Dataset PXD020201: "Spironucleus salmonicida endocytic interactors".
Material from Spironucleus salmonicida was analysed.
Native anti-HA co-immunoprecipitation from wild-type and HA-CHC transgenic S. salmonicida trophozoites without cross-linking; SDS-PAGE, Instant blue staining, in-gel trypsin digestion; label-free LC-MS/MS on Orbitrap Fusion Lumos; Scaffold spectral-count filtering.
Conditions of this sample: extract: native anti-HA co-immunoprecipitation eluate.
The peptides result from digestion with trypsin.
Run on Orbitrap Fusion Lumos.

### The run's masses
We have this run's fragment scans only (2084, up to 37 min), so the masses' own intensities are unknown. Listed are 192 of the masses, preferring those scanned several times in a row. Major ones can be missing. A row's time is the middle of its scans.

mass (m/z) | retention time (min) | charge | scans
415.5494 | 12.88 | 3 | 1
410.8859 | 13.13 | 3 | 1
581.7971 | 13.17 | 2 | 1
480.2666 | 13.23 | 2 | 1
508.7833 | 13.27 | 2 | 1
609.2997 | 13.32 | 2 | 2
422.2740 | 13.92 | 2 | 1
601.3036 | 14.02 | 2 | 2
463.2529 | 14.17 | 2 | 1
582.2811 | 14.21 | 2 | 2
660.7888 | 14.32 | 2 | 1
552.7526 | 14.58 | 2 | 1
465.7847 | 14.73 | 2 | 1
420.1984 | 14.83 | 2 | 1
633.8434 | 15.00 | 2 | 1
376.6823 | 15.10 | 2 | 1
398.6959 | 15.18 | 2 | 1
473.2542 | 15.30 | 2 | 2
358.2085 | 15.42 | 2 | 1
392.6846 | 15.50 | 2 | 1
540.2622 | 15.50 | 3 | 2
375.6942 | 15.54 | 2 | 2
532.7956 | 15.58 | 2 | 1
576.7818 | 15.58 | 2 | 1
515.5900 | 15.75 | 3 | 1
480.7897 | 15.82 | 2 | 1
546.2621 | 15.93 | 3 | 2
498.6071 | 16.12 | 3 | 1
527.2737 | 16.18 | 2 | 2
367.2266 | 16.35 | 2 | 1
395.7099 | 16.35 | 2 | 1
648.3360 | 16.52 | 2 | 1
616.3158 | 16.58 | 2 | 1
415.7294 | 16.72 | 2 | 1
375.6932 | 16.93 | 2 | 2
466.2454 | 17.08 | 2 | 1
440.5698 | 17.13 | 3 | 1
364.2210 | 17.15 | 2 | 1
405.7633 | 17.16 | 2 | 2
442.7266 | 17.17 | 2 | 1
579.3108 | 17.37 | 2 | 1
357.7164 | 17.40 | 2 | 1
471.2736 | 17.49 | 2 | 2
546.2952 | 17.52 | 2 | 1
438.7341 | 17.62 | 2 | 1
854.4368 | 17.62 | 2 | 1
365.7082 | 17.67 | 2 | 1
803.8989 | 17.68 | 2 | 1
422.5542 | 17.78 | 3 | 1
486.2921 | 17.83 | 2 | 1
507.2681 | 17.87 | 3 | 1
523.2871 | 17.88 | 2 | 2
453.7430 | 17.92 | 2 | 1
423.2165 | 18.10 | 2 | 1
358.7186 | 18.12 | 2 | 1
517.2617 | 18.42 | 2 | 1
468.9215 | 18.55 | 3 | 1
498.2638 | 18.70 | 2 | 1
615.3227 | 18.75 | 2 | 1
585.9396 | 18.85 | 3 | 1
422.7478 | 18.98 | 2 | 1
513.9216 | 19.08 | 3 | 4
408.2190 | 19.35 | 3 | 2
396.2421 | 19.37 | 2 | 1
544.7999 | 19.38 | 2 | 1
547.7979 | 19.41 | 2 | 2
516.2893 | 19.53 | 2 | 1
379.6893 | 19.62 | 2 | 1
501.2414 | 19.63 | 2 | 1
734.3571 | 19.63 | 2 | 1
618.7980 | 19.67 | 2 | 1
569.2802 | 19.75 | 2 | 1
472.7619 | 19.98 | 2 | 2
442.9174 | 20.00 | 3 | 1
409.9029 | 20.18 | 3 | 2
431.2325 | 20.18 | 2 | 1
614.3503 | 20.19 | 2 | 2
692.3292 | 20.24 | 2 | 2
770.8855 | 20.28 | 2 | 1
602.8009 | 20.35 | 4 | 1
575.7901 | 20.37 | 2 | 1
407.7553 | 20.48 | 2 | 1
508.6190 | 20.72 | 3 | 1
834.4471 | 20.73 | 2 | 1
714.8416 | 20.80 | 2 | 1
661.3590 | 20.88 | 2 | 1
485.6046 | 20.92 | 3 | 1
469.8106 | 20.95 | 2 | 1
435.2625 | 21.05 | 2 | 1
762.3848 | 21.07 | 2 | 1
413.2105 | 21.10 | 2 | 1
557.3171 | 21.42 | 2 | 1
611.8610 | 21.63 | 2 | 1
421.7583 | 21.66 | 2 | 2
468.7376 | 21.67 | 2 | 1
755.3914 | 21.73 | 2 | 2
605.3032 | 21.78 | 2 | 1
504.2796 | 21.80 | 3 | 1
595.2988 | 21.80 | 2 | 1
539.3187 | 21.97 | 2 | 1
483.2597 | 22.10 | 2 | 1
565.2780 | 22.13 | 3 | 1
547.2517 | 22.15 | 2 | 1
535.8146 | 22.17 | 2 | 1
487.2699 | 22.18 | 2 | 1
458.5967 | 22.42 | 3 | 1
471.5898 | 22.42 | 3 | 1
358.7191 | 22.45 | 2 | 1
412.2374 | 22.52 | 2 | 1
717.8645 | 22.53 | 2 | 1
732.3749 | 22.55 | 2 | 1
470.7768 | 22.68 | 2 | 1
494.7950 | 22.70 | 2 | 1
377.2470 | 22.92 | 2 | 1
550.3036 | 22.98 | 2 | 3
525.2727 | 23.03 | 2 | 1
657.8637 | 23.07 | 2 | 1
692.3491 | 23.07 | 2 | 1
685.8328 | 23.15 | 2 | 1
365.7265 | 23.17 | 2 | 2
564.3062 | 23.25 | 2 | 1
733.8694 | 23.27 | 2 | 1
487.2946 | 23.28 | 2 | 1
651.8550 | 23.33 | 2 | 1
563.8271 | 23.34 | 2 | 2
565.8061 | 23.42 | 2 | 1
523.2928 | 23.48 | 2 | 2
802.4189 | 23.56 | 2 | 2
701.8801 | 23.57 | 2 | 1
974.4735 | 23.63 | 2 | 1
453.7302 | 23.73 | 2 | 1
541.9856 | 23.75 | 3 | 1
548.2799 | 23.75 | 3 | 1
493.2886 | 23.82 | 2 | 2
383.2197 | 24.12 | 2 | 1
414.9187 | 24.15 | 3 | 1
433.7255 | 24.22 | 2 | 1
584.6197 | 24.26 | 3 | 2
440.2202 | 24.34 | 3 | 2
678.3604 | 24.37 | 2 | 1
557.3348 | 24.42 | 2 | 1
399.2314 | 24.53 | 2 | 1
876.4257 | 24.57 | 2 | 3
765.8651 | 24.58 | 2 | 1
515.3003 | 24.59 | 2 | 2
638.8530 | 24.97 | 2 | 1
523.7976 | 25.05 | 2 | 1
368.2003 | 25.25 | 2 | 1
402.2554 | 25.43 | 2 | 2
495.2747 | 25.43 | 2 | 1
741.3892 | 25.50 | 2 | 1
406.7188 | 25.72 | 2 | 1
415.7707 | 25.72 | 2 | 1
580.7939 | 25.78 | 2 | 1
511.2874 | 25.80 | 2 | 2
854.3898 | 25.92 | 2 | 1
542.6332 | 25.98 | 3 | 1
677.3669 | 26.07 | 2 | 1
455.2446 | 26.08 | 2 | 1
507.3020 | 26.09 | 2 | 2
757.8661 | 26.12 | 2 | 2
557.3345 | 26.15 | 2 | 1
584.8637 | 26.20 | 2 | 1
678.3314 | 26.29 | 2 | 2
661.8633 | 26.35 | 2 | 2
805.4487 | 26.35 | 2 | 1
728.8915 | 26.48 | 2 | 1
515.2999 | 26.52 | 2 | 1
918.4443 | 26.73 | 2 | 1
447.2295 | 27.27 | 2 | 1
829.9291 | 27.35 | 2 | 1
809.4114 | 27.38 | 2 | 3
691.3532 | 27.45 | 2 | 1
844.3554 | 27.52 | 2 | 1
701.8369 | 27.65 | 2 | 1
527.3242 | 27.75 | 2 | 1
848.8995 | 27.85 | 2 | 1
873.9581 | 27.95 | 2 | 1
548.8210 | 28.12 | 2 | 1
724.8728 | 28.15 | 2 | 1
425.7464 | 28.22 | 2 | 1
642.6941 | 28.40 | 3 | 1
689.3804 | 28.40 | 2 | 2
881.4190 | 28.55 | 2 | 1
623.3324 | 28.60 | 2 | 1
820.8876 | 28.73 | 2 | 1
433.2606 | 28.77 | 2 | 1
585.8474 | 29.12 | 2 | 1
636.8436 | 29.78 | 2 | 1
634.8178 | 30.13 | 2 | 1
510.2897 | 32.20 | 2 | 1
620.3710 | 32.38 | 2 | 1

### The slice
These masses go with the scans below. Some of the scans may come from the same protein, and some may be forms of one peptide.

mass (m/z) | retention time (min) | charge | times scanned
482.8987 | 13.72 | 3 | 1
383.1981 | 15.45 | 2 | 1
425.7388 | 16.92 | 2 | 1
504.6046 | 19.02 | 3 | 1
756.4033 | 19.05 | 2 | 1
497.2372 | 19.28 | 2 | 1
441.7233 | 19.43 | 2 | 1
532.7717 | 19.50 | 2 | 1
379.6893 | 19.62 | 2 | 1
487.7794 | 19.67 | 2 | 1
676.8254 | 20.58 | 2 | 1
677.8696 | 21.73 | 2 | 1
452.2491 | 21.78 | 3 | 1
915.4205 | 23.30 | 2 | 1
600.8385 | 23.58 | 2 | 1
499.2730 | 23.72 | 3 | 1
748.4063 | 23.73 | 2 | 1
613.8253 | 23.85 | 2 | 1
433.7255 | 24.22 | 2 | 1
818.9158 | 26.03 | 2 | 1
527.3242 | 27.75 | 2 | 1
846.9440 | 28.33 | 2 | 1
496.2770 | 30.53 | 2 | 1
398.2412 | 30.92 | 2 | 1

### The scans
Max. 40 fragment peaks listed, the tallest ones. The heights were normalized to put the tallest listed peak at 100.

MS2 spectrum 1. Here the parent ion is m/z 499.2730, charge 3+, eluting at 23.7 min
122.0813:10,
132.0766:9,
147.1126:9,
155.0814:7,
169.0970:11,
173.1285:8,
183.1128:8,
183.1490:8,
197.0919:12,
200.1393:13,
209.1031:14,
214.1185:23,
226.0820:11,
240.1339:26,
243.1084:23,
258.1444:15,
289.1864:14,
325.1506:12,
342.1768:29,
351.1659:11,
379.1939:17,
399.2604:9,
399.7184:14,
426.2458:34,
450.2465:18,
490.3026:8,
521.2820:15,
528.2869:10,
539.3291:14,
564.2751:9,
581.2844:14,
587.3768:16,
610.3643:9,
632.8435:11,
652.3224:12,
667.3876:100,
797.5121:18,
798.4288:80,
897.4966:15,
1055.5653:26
Plausible peptides: {"VNQVGTVMGAIHAAK": 0.99}
Source protein: phosphopyruvate hydratase (SS50377_18523, V6LEX0)
Assigned peaks:
147.1126 y1 +K
289.1864 y3 +AA
426.2458 y4 +H
539.3291 y5 +I
610.3643 y6 +A
667.3876 y7 +G
798.4288 y8 +M
399.7184 y8(2+)
897.4966 y9 +V
1055.5653 y11 +GT
528.2869 y11(2+)
214.1185 b2 +VN
342.1768 b3 +Q
200.1393 y2-H2O
632.8435 y13-H2O(2+)
197.0919 b2-NH3
325.1506 b3-NH3
209.1031 int HA
240.1339 int VGT-H2O
243.1084 int NQ
258.1444 int VGT

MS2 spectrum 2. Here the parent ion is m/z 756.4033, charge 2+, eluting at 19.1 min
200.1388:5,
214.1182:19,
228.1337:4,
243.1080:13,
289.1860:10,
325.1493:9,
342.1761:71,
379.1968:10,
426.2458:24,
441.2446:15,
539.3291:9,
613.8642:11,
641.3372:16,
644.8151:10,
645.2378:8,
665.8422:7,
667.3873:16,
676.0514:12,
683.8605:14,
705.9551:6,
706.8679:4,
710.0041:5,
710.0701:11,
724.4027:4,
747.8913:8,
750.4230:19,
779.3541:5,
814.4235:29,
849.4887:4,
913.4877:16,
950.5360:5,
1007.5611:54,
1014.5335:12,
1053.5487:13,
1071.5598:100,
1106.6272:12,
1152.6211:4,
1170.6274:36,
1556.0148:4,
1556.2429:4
Relative to scan 1, the neutral mass is about 15.99 Da heavier. Shared peaks include that scan's b2, b3, y3, y4, y5 and y7. Moved by the same mass: that scan's y8 to 814.4235, y9 to 913.4877, y11 to 1071.5598.
Plausible peptides: {"VNQVGTVM[Oxidation]GAIHAAK": 0.99}
Source protein: phosphopyruvate hydratase (SS50377_18523, V6LEX0)
Assigned peaks:
289.1860 y3 +AAK
426.2458 y4 +H
539.3291 y5 +I
667.3873 y7 +GA
814.4235 y8 +M[Oxidation]
913.4877 y9 +V
1014.5335 y10 +T
1071.5598 y11 +G
1170.6274 y12 +V
706.8679 y14(2+) +NQ
214.1182 b2 +VN
342.1761 b3 +Q
441.2446 b4 +V
200.1388 y2-H2O
750.4230 y8-CH4SO
849.4887 y9-CH4SO
950.5360 y10-CH4SO
1007.5611 y11-CH4SO
1053.5487 y11-H2O
1106.6272 y12-CH4SO
1152.6211 y12-H2O
641.3372 y13-NH3(2+)
325.1493 b3-NH3
724.4027 parent-CH4SO(2+)
747.8913 parent-NH3(2+)
228.1337 int QV
243.1080 int NQ

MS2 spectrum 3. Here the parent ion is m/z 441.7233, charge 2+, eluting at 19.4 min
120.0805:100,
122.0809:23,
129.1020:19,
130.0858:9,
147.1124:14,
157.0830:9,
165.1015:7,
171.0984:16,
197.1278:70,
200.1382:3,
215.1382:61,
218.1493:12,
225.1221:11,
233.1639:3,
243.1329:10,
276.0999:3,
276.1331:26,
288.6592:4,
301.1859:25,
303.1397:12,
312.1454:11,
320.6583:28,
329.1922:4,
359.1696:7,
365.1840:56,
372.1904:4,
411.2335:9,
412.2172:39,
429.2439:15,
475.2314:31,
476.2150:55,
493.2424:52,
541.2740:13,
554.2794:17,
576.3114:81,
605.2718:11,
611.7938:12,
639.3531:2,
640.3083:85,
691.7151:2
Plausible peptides: {"ELFQM[Oxidation]AK": 0.99}
Source protein: 26S protease regulatory subunit 8 (SS50377_15189, V6LK21)
Assigned peaks:
147.1124 y1 +K
218.1493 y2 +A
365.1840 y3 +M[Oxidation]
493.2424 y4 +Q
640.3083 y5 +F
320.6583 y5(2+)
243.1329 b2 +EL
129.1020 y1-H2O
130.0858 y1-NH3
200.1382 y2-H2O
301.1859 y3-CH4SO
429.2439 y4-CH4SO
475.2314 y4-H2O
476.2150 y4-NH3
576.3114 y5-CH4SO
288.6592 y5-CH4SO(2+)
312.1454 y5-NH3(2+)
225.1221 b2-H2O
372.1904 b3-H2O
215.1382 a2
276.0999 int QM[Oxidation]
276.1331 int FQ
120.0805 immonium F

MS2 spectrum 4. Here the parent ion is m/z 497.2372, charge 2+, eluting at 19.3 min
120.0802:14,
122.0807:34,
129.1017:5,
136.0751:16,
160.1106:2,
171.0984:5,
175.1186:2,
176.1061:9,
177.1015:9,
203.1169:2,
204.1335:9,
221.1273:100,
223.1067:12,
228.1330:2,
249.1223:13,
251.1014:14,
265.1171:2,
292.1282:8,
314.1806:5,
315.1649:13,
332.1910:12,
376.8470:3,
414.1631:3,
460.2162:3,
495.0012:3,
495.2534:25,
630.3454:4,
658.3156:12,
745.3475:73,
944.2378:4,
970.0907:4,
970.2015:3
Plausible peptides: {"TFSYYQGK": 0.99}
Source protein: Uncharacterized protein (SS50377_12658, V6LR34)
Assigned peaks:
204.1335 y2 +GK
332.1910 y3 +Q
495.2534 y4 +Y
658.3156 y5 +Y
745.3475 y6 +S
249.1223 b2 +TF
129.1017 y1-H2O
314.1806 y3-H2O
315.1649 y3-NH3
221.1273 a2
223.1067 int SY-CO
251.1014 int SY
292.1282 int YQ
414.1631 int SYY
120.0802 immonium F
136.0751 immonium Y

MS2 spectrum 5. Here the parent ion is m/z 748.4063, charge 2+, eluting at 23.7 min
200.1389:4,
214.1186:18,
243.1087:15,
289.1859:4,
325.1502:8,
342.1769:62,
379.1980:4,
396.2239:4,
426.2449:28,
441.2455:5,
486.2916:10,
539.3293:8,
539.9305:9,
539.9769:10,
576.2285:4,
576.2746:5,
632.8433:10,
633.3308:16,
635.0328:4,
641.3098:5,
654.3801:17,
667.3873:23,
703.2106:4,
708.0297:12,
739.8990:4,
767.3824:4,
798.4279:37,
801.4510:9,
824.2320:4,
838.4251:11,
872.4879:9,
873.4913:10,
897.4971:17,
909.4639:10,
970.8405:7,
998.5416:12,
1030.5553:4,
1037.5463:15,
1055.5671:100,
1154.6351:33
Same neutral mass as scan 1, in a different charge state and at about the same time. Recurring here: scan 1's b3, y3, y4, y5, y7, y8, y9 and y11.
Plausible peptides: {"VNQVGTVMGAIHAAK": 0.99}
Source protein: phosphopyruvate hydratase (SS50377_18523, V6LEX0)
Assigned peaks:
289.1859 y3 +AAK
426.2449 y4 +H
539.3293 y5 +I
667.3873 y7 +GA
798.4279 y8 +M
897.4971 y9 +V
998.5416 y10 +T
1055.5671 y11 +G
1154.6351 y12 +V
214.1186 b2 +VN
342.1769 b3 +Q
441.2455 b4 +V
200.1389 y2-H2O
1037.5463 y11-H2O
632.8433 y13-H2O(2+)
633.3308 y13-NH3(2+)
325.1502 b3-NH3
739.8990 parent-NH3(2+)
243.1087 int NQ

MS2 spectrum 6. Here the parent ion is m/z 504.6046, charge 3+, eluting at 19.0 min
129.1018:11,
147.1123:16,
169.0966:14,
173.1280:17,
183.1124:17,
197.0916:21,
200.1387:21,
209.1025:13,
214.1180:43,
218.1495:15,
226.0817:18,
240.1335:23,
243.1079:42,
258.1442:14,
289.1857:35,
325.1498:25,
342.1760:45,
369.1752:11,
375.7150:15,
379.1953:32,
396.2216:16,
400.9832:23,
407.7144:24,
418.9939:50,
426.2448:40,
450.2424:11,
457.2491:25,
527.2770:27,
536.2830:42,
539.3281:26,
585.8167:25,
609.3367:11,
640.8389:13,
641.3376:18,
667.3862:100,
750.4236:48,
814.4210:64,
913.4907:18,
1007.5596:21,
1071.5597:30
Same neutral mass as scan 2, in a different charge state and at about the same time. Shared peaks include that scan's b3, y3, y4, y5, y7, y8, y9 and y11.
Plausible peptides: {"VNQVGTVM[Oxidation]GAIHAAK": 0.99}
Source protein: phosphopyruvate hydratase (SS50377_18523, V6LEX0)
Assigned peaks:
147.1123 y1 +K
218.1495 y2 +A
289.1857 y3 +A
426.2448 y4 +H
539.3281 y5 +I
667.3862 y7 +GA
814.4210 y8 +M[Oxidation]
407.7144 y8(2+)
913.4907 y9 +V
457.2491 y9(2+)
1071.5597 y11 +GT
536.2830 y11(2+)
585.8167 y12(2+) +V
214.1180 b2 +VN
342.1760 b3 +Q
129.1018 y1-H2O
200.1387 y2-H2O
750.4236 y8-CH4SO
375.7150 y8-CH4SO(2+)
1007.5596 y11-CH4SO
527.2770 y11-H2O(2+)
640.8389 y13-H2O(2+)
641.3376 y13-NH3(2+)
197.0916 b2-NH3
325.1498 b3-NH3
209.1025 int HA
240.1335 int VGT-H2O
243.1079 int NQ
258.1442 int VGT

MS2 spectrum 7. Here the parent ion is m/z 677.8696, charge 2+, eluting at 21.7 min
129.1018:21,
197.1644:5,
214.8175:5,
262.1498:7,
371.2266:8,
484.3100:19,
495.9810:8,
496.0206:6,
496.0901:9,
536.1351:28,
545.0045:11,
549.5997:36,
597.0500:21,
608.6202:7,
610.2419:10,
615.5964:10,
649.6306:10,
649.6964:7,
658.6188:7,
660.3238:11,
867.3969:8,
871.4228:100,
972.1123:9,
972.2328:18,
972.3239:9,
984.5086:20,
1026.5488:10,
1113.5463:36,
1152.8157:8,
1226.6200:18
Plausible peptides: {"KIELPNPTAESR": 0.99}
Source protein: 26S protease regulatory subunit 8 (SS50377_15189, V6LK21)
Assigned peaks:
262.1498 y2 +SR
660.3238 y6
871.4228 y8 +PN
984.5086 y9 +L
1113.5463 y10 +E
1226.6200 y11 +I
371.2266 b3 +KIE
484.3100 b4 +L

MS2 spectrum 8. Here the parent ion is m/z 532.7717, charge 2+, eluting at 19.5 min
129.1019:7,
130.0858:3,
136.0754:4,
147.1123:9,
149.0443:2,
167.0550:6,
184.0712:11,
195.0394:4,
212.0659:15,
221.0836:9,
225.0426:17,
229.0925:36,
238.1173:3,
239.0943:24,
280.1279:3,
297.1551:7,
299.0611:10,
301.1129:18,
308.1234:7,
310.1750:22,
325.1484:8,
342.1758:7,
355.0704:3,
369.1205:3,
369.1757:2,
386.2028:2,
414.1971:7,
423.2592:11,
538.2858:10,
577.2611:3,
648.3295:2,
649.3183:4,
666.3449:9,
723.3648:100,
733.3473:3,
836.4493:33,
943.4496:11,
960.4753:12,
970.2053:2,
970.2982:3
Plausible peptides: {"NNIGQDIYK": 0.99}
Source protein: Uncharacterized protein (SS50377_12658, V6LR34)
Assigned peaks:
147.1123 y1 +K
310.1750 y2 +Y
423.2592 y3 +I
538.2858 y4 +D
666.3449 y5 +Q
723.3648 y6 +G
836.4493 y7 +I
229.0925 b2 +NN
342.1758 b3 +I
129.1019 y1-H2O
130.0858 y1-NH3
648.3295 y5-H2O
649.3183 y5-NH3
212.0659 b2-NH3
325.1484 b3-NH3
301.1129 int GQD
414.1971 int IGQD
136.0754 immonium Y

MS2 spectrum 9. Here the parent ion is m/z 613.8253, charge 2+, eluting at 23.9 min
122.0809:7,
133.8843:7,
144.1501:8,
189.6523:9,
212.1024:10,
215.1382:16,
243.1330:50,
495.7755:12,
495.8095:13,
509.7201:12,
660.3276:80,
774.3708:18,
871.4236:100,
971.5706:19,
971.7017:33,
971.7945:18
Relative to scan 7, the neutral mass is about 128.09 Da lighter. Recurring here: that scan's y6 and y8. Shifted by that mass: scan 7's b3 to 243.1330 (b2 here).
Plausible peptides: {"IELPNPTAESR": 0.90}
Source protein: 26S protease regulatory subunit 8 (SS50377_15189, V6LK21)
Assigned peaks:
660.3276 y6
774.3708 y7 +N
871.4236 y8 +P
243.1330 b2 +IE
215.1382 a2
212.1024 int PN

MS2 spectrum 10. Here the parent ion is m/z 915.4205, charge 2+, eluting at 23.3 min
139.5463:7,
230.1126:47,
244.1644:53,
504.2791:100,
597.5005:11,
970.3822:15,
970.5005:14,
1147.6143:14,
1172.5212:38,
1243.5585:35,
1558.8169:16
Plausible peptides: {"TQQTQANEFYDPYPK": 0.90}
Source protein: Uncharacterized protein (SS50377_12658, V6LR34)
Assigned peaks:
244.1644 y2 +PK
504.2791 y4 +PY
1172.5212 y9
1243.5585 y10 +A
230.1126 b2 +TQ

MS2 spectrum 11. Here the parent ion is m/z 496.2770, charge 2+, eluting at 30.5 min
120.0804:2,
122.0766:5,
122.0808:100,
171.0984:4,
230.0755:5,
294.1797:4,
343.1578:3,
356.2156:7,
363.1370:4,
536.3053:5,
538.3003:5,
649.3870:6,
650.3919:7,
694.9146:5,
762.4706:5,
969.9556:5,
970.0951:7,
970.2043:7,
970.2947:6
Plausible peptides: {"NDIIEIFK": 0.99}
Source protein: 1,3-propanediol dehydrogenase (SS50377_15548, V6LJI9)
Assigned peaks:
294.1797 y2 +FK
536.3053 y4 +EI
649.3870 y5 +I
762.4706 y6 +I
230.0755 b2 +ND
343.1578 b3 +I
120.0804 immonium F

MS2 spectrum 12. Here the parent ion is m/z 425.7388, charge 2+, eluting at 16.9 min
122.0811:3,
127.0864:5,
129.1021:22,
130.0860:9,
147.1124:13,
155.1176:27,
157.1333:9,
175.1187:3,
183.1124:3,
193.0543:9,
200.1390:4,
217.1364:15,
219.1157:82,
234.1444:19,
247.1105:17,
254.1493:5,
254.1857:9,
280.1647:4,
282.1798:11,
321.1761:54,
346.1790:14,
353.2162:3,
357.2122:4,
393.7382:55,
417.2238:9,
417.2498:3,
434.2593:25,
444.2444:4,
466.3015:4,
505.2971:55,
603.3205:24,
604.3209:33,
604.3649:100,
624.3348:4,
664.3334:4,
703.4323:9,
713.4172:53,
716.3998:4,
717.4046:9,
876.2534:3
Plausible peptides: {"M[Oxidation]VVAISSK": 0.99}
Source protein: 26S protease regulatory subunit 8 (SS50377_15189, V6LK21)
Assigned peaks:
147.1124 y1 +K
234.1444 y2 +S
321.1761 y3 +S
434.2593 y4 +I
505.2971 y5 +A
604.3649 y6 +V
703.4323 y7 +V
247.1105 b2 +M[Oxidation]V
346.1790 b3 +V
129.1021 y1-H2O
130.0860 y1-NH3
183.1124 b2-CH4SO
282.1798 b3-CH4SO
353.2162 b4-CH4SO
466.3015 b5-CH4SO
219.1157 a2
393.7382 parent-CH4SO(2+)

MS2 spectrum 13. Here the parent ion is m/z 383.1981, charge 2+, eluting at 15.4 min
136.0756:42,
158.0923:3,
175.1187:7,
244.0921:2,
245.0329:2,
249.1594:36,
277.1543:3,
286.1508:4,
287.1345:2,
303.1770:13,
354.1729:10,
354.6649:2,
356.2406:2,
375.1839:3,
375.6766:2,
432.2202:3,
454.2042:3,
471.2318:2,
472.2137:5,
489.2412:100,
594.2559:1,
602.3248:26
Plausible peptides: {"YIGEGAR": 0.60, "YLGEGAR": 0.40}
Leucine and isoleucine cannot be told apart here.
Source protein: 26S protease regulatory subunit 8 (SS50377_15189, V6LK21)
Assigned peaks, taking the likeliest candidate:
175.1187 y1 +R
303.1770 y3 +GA
432.2202 y4 +E
489.2412 y5 +G
602.3248 y6 +I
277.1543 b2 +YI
158.0923 y1-NH3
286.1508 y3-NH3
471.2318 y5-H2O
472.2137 y5-NH3
249.1594 a2
244.0921 int GEG
136.0756 immonium Y

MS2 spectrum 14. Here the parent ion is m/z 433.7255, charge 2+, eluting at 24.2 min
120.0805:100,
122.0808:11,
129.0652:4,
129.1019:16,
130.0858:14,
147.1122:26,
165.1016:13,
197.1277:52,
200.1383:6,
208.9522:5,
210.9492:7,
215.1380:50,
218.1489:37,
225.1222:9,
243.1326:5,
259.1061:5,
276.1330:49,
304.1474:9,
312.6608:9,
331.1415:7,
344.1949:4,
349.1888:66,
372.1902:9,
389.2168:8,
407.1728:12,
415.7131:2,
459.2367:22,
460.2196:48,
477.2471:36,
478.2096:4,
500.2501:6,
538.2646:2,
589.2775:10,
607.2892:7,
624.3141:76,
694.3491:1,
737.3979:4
Compared with scan 3, this peptide measures about 16.00 Da lighter. Shared peaks include scan 3's b2, y1 and y2. Shifted by that mass, divided by the ion's charge: scan 3's y3 to 349.1888, y4 to 477.2471, y5 to 624.3141, y5(2+) to 312.6608.
Plausible peptides: {"ELFQMAK": 0.99}
Source protein: 26S protease regulatory subunit 8 (SS50377_15189, V6LK21)
Assigned peaks:
147.1122 y1 +K
218.1489 y2 +A
349.1888 y3 +M
477.2471 y4 +Q
624.3141 y5 +F
312.6608 y5(2+)
737.3979 y6 +L
243.1326 b2 +EL
129.1019 y1-H2O
130.0858 y1-NH3
200.1383 y2-H2O
459.2367 y4-H2O
460.2196 y4-NH3
607.2892 y5-NH3
304.1474 y5-NH3(2+)
225.1222 b2-H2O
372.1902 b3-H2O
500.2501 b4-H2O
215.1380 a2
276.1330 int FQ
331.1415 int QMA
389.2168 int LFQ
407.1728 int FQM
478.2096 int FQMA
120.0805 immonium F

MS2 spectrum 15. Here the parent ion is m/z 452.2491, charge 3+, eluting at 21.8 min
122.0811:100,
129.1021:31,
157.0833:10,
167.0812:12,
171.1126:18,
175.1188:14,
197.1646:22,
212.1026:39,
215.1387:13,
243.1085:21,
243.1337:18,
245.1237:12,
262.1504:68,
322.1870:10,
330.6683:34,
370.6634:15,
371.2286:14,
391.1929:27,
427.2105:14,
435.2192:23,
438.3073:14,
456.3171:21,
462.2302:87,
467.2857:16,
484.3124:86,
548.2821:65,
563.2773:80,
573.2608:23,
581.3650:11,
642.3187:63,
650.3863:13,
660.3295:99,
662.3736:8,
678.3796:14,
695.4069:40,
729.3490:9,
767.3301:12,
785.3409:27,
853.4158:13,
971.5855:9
The same neutral mass as scan 7, at another charge and at about the same time. Shared peaks include scan 7's b3, b4, y2 and y6.
Plausible peptides: {"KIELPNPTAESR": 0.99}
Source protein: 26S protease regulatory subunit 8 (SS50377_15189, V6LK21)
Assigned peaks:
175.1188 y1 +R
262.1504 y2 +S
391.1929 y3 +E
462.2302 y4 +A
563.2773 y5 +T
660.3295 y6 +P
330.6683 y6(2+)
371.2286 b3 +KIE
484.3124 b4 +L
581.3650 b5 +P
695.4069 b6 +N
245.1237 y2-NH3
642.3187 y6-H2O
853.4158 y8-H2O
427.2105 y8-H2O(2+)
467.2857 b4-NH3
678.3796 b6-NH3
456.3171 a4
212.1026 int PN
215.1387 int IE-CO
243.1337 int IE

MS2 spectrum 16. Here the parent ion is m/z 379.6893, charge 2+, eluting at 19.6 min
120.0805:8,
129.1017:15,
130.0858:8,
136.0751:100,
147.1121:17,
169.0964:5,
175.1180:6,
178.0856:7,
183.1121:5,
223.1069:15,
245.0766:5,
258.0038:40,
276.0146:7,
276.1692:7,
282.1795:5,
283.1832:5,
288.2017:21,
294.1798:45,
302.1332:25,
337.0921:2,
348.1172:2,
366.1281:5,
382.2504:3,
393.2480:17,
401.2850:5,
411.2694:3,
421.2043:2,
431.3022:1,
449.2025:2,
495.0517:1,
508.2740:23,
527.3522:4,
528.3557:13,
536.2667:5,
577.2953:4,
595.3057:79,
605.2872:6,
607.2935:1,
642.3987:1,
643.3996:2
Plausible peptides: not identified

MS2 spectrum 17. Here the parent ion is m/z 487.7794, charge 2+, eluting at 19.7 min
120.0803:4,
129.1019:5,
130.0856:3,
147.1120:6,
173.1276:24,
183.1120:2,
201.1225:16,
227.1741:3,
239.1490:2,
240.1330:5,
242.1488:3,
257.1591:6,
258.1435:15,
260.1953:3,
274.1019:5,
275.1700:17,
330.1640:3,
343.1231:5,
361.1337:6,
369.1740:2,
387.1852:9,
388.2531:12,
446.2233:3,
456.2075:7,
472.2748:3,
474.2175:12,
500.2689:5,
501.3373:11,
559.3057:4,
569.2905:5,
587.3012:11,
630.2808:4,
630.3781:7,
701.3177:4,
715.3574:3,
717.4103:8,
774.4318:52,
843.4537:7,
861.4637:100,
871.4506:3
Plausible peptides: {"ISGSELIQK": 0.99}
Source protein: 26S protease regulatory subunit 8 (SS50377_15189, V6LK21)
Assigned peaks:
147.1120 y1 +K
275.1700 y2 +Q
388.2531 y3 +I
501.3373 y4 +L
630.3781 y5 +E
717.4103 y6 +S
774.4318 y7 +G
861.4637 y8 +S
201.1225 b2 +IS
258.1435 b3 +G
474.2175 b5 +SE
587.3012 b6 +L
129.1019 y1-H2O
130.0856 y1-NH3
257.1591 y2-H2O
843.4537 y8-H2O
183.1120 b2-H2O
240.1330 b3-H2O
456.2075 b5-H2O
569.2905 b6-H2O
173.1276 a2
446.2233 a5
559.3057 a6
227.1741 int LI
242.1488 int IQ
274.1019 int GSE
330.1640 int SEL
361.1337 int SGSE
387.1852 int GSEL

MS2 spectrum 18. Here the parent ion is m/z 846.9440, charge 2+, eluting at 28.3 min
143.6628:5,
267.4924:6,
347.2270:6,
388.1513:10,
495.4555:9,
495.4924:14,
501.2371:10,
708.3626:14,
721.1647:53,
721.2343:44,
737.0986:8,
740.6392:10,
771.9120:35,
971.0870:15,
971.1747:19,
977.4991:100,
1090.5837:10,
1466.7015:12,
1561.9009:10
Plausible peptides: {"ILSSSDLPTAPFTTSR": 0.90}
Source protein: lysine--tRNA ligase (SS50377_15012, V6LKV0)
Assigned peaks:
708.3626 y6
977.4991 y9 +PTA
1090.5837 y10 +L
1466.7015 y14

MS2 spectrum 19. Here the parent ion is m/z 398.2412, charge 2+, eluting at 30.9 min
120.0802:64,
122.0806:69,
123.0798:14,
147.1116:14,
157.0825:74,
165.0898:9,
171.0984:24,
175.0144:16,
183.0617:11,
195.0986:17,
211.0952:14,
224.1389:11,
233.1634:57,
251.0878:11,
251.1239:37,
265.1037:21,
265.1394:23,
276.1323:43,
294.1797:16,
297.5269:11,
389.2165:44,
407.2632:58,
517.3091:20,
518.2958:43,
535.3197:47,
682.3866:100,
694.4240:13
Plausible peptides: unidentified

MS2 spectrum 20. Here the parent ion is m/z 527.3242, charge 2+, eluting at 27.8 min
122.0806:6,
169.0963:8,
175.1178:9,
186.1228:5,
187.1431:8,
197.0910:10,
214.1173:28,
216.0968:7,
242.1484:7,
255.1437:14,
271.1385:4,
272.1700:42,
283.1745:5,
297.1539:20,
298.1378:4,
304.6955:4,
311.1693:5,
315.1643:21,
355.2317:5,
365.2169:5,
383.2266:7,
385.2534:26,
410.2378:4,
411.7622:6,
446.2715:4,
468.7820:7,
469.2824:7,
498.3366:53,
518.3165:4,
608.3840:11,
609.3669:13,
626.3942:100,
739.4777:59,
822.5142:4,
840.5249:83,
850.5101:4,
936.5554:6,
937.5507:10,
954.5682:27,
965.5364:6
Plausible peptides: {"VNTLQLLPR": 0.99}
Source protein: 26S protease regulatory subunit 8 (SS50377_15189, V6LK21)
Assigned peaks:
175.1178 y1 +R
272.1700 y2 +P
385.2534 y3 +L
498.3366 y4 +L
626.3942 y5 +Q
739.4777 y6 +L
840.5249 y7 +T
954.5682 y8 +N
214.1173 b2 +VN
315.1643 b3 +T
255.1437 y2-NH3
609.3669 y5-NH3
822.5142 y7-H2O
411.7622 y7-H2O(2+)
936.5554 y8-H2O
468.7820 y8-H2O(2+)
197.0910 b2-NH3
297.1539 b3-H2O
298.1378 b3-NH3
410.2378 b4-H2O
186.1228 a2
518.3165 parent-H2O(2+)
216.0968 int NT
242.1484 int LQ
355.2317 int LQL
469.2824 y8-H2O(2+) 13C

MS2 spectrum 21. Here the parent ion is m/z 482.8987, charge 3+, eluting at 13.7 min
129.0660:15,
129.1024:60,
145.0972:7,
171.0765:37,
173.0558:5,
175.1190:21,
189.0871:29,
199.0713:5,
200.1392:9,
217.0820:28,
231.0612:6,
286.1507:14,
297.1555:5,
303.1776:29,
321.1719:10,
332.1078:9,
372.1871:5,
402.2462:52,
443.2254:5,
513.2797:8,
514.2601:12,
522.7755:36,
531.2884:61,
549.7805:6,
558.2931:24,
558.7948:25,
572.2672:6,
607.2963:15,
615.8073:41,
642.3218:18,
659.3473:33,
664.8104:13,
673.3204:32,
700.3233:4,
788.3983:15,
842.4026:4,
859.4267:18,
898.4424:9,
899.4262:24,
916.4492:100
Plausible peptides: {"TDDAKGAEQEVQR": 0.99}
Source protein: 26S protease regulatory subunit 8 (SS50377_15189, V6LK21)
Assigned peaks:
175.1190 y1 +R
303.1776 y2 +Q
402.2462 y3 +V
531.2884 y4 +E
659.3473 y5 +Q
859.4267 y7 +AE
916.4492 y8 +G
522.7755 y9(2+) +K
558.2931 y10(2+) +A
615.8073 y11(2+) +D
673.3204 y12(2+) +D
217.0820 b2 +TD
332.1078 b3 +D
286.1507 y2-NH3
513.2797 y4-H2O
514.2601 y4-NH3
642.3218 y5-NH3
321.1719 y5-H2O(2+)
842.4026 y7-NH3
898.4424 y8-H2O
899.4262 y8-NH3
549.7805 y10-NH3(2+)
607.2963 y11-NH3(2+)
664.8104 y12-NH3(2+)
199.0713 b2-H2O
189.0871 a2
129.0660 int GA
200.1392 int AK
231.0612 int DD
372.1871 int DAKG
558.7948 y10(2+) 13C

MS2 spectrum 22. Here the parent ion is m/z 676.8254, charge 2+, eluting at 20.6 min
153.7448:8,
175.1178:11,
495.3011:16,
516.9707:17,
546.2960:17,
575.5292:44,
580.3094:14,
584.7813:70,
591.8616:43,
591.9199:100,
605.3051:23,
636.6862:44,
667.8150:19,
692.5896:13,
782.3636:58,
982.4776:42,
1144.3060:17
Plausible peptides: {"QNQSISDIEYR": 0.90}
Source protein: lysine--tRNA ligase (SS50377_15012, V6LKV0)
Assigned peaks:
175.1178 y1 +R
580.3094 y4 +IEY
782.3636 y6 +SD
982.4776 y8 +SI
667.8150 parent-H2O(2+)

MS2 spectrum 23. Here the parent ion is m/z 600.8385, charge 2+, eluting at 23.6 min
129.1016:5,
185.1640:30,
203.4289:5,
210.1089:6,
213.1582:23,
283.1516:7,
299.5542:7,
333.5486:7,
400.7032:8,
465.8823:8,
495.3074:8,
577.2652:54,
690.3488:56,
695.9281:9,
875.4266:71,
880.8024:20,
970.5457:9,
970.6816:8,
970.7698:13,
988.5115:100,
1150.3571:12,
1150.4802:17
Plausible peptides: {"LVLGQLSSNNR": 0.90}
Source protein: Uncharacterized protein (SS50377_12658, V6LR34)
Assigned peaks:
577.2652 y5
690.3488 y6 +L
875.4266 y8 +GQ
988.5115 y9 +L
213.1582 b2 +LV
400.7032 y7-H2O(2+)
185.1640 a2

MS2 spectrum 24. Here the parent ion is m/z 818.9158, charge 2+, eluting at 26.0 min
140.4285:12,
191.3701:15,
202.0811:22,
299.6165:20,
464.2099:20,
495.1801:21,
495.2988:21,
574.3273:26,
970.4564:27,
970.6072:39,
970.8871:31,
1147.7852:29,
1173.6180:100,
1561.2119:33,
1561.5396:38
Plausible peptides: {"SNYVNGSELVSIAQR": 0.60}
Source protein: Uncharacterized protein (SS50377_17587, V6LEX3), if the peptide is right
Assigned peaks:
574.3273 y5
1173.6180 y11
202.0811 b2 +SN
464.2099 b4 +YV

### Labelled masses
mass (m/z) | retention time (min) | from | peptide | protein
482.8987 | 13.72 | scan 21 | TDDAKGAEQEVQR | 26S protease regulatory subunit 8 (V6LK21)
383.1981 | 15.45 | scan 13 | YIGEGAR (I or L uncertain) | 26S protease regulatory subunit 8 (V6LK21)
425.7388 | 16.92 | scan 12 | M[Oxidation]VVAISSK | 26S protease regulatory subunit 8 (V6LK21)
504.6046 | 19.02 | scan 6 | VNQVGTVM[Oxidation]GAIHAAK | phosphopyruvate hydratase (V6LEX0)
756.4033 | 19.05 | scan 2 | VNQVGTVM[Oxidation]GAIHAAK | phosphopyruvate hydratase (V6LEX0)
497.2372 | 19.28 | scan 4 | TFSYYQGK | Uncharacterized protein (V6LR34)
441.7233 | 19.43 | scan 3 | ELFQM[Oxidation]AK | 26S protease regulatory subunit 8 (V6LK21)
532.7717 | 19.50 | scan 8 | NNIGQDIYK | Uncharacterized protein (V6LR34)
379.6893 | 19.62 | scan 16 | unlabelled | -
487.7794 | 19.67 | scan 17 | ISGSELIQK | 26S protease regulatory subunit 8 (V6LK21)
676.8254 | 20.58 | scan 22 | QNQSISDIEYR | lysine--tRNA ligase (V6LKV0)
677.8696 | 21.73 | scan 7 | KIELPNPTAESR | 26S protease regulatory subunit 8 (V6LK21)
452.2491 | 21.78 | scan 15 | KIELPNPTAESR | 26S protease regulatory subunit 8 (V6LK21)
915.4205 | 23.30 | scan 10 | TQQTQANEFYDPYPK | Uncharacterized protein (V6LR34)
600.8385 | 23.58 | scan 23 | LVLGQLSSNNR | Uncharacterized protein (V6LR34)
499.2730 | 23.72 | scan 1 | VNQVGTVMGAIHAAK | phosphopyruvate hydratase (V6LEX0)
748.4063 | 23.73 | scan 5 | VNQVGTVMGAIHAAK | phosphopyruvate hydratase (V6LEX0)
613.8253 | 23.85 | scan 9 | IELPNPTAESR | 26S protease regulatory subunit 8 (V6LK21)
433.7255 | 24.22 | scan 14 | ELFQMAK | 26S protease regulatory subunit 8 (V6LK21)
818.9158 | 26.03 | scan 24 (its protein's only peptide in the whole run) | SNYVNGSELVSIAQR (uncertain) | Uncharacterized protein (V6LEX3), if the peptide is right (rests on one peptide)
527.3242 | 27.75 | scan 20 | VNTLQLLPR | 26S protease regulatory subunit 8 (V6LK21)
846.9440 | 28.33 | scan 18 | ILSSSDLPTAPFTTSR | lysine--tRNA ligase (V6LKV0)
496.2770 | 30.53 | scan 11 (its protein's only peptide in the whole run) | NDIIEIFK | 1,3-propanediol dehydrogenase (V6LJI9) (rests on one peptide)
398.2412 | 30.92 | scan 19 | unlabelled | -

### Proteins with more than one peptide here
- Scans 3, 7, 9, 12, 13, 14, 15, 17, 20 and 21: 8 peptides of 26S protease regulatory subunit 8 (SS50377_15189, V6LK21). These scans cover residues 78-94, 197-212, 216-222, 242-254 and 297-308 of its 390 residues.
- Scans 4, 8, 10 and 23: 4 peptides of Uncharacterized protein (SS50377_12658, V6LR34). These scans cover residues 44-58, 103-121 and 422-430 of its 434 residues.
- Scans 18 and 22: 2 peptides of lysine--tRNA ligase (SS50377_15012, V6LKV0). These scans cover residues 252-262 and 488-503 of its 638 residues.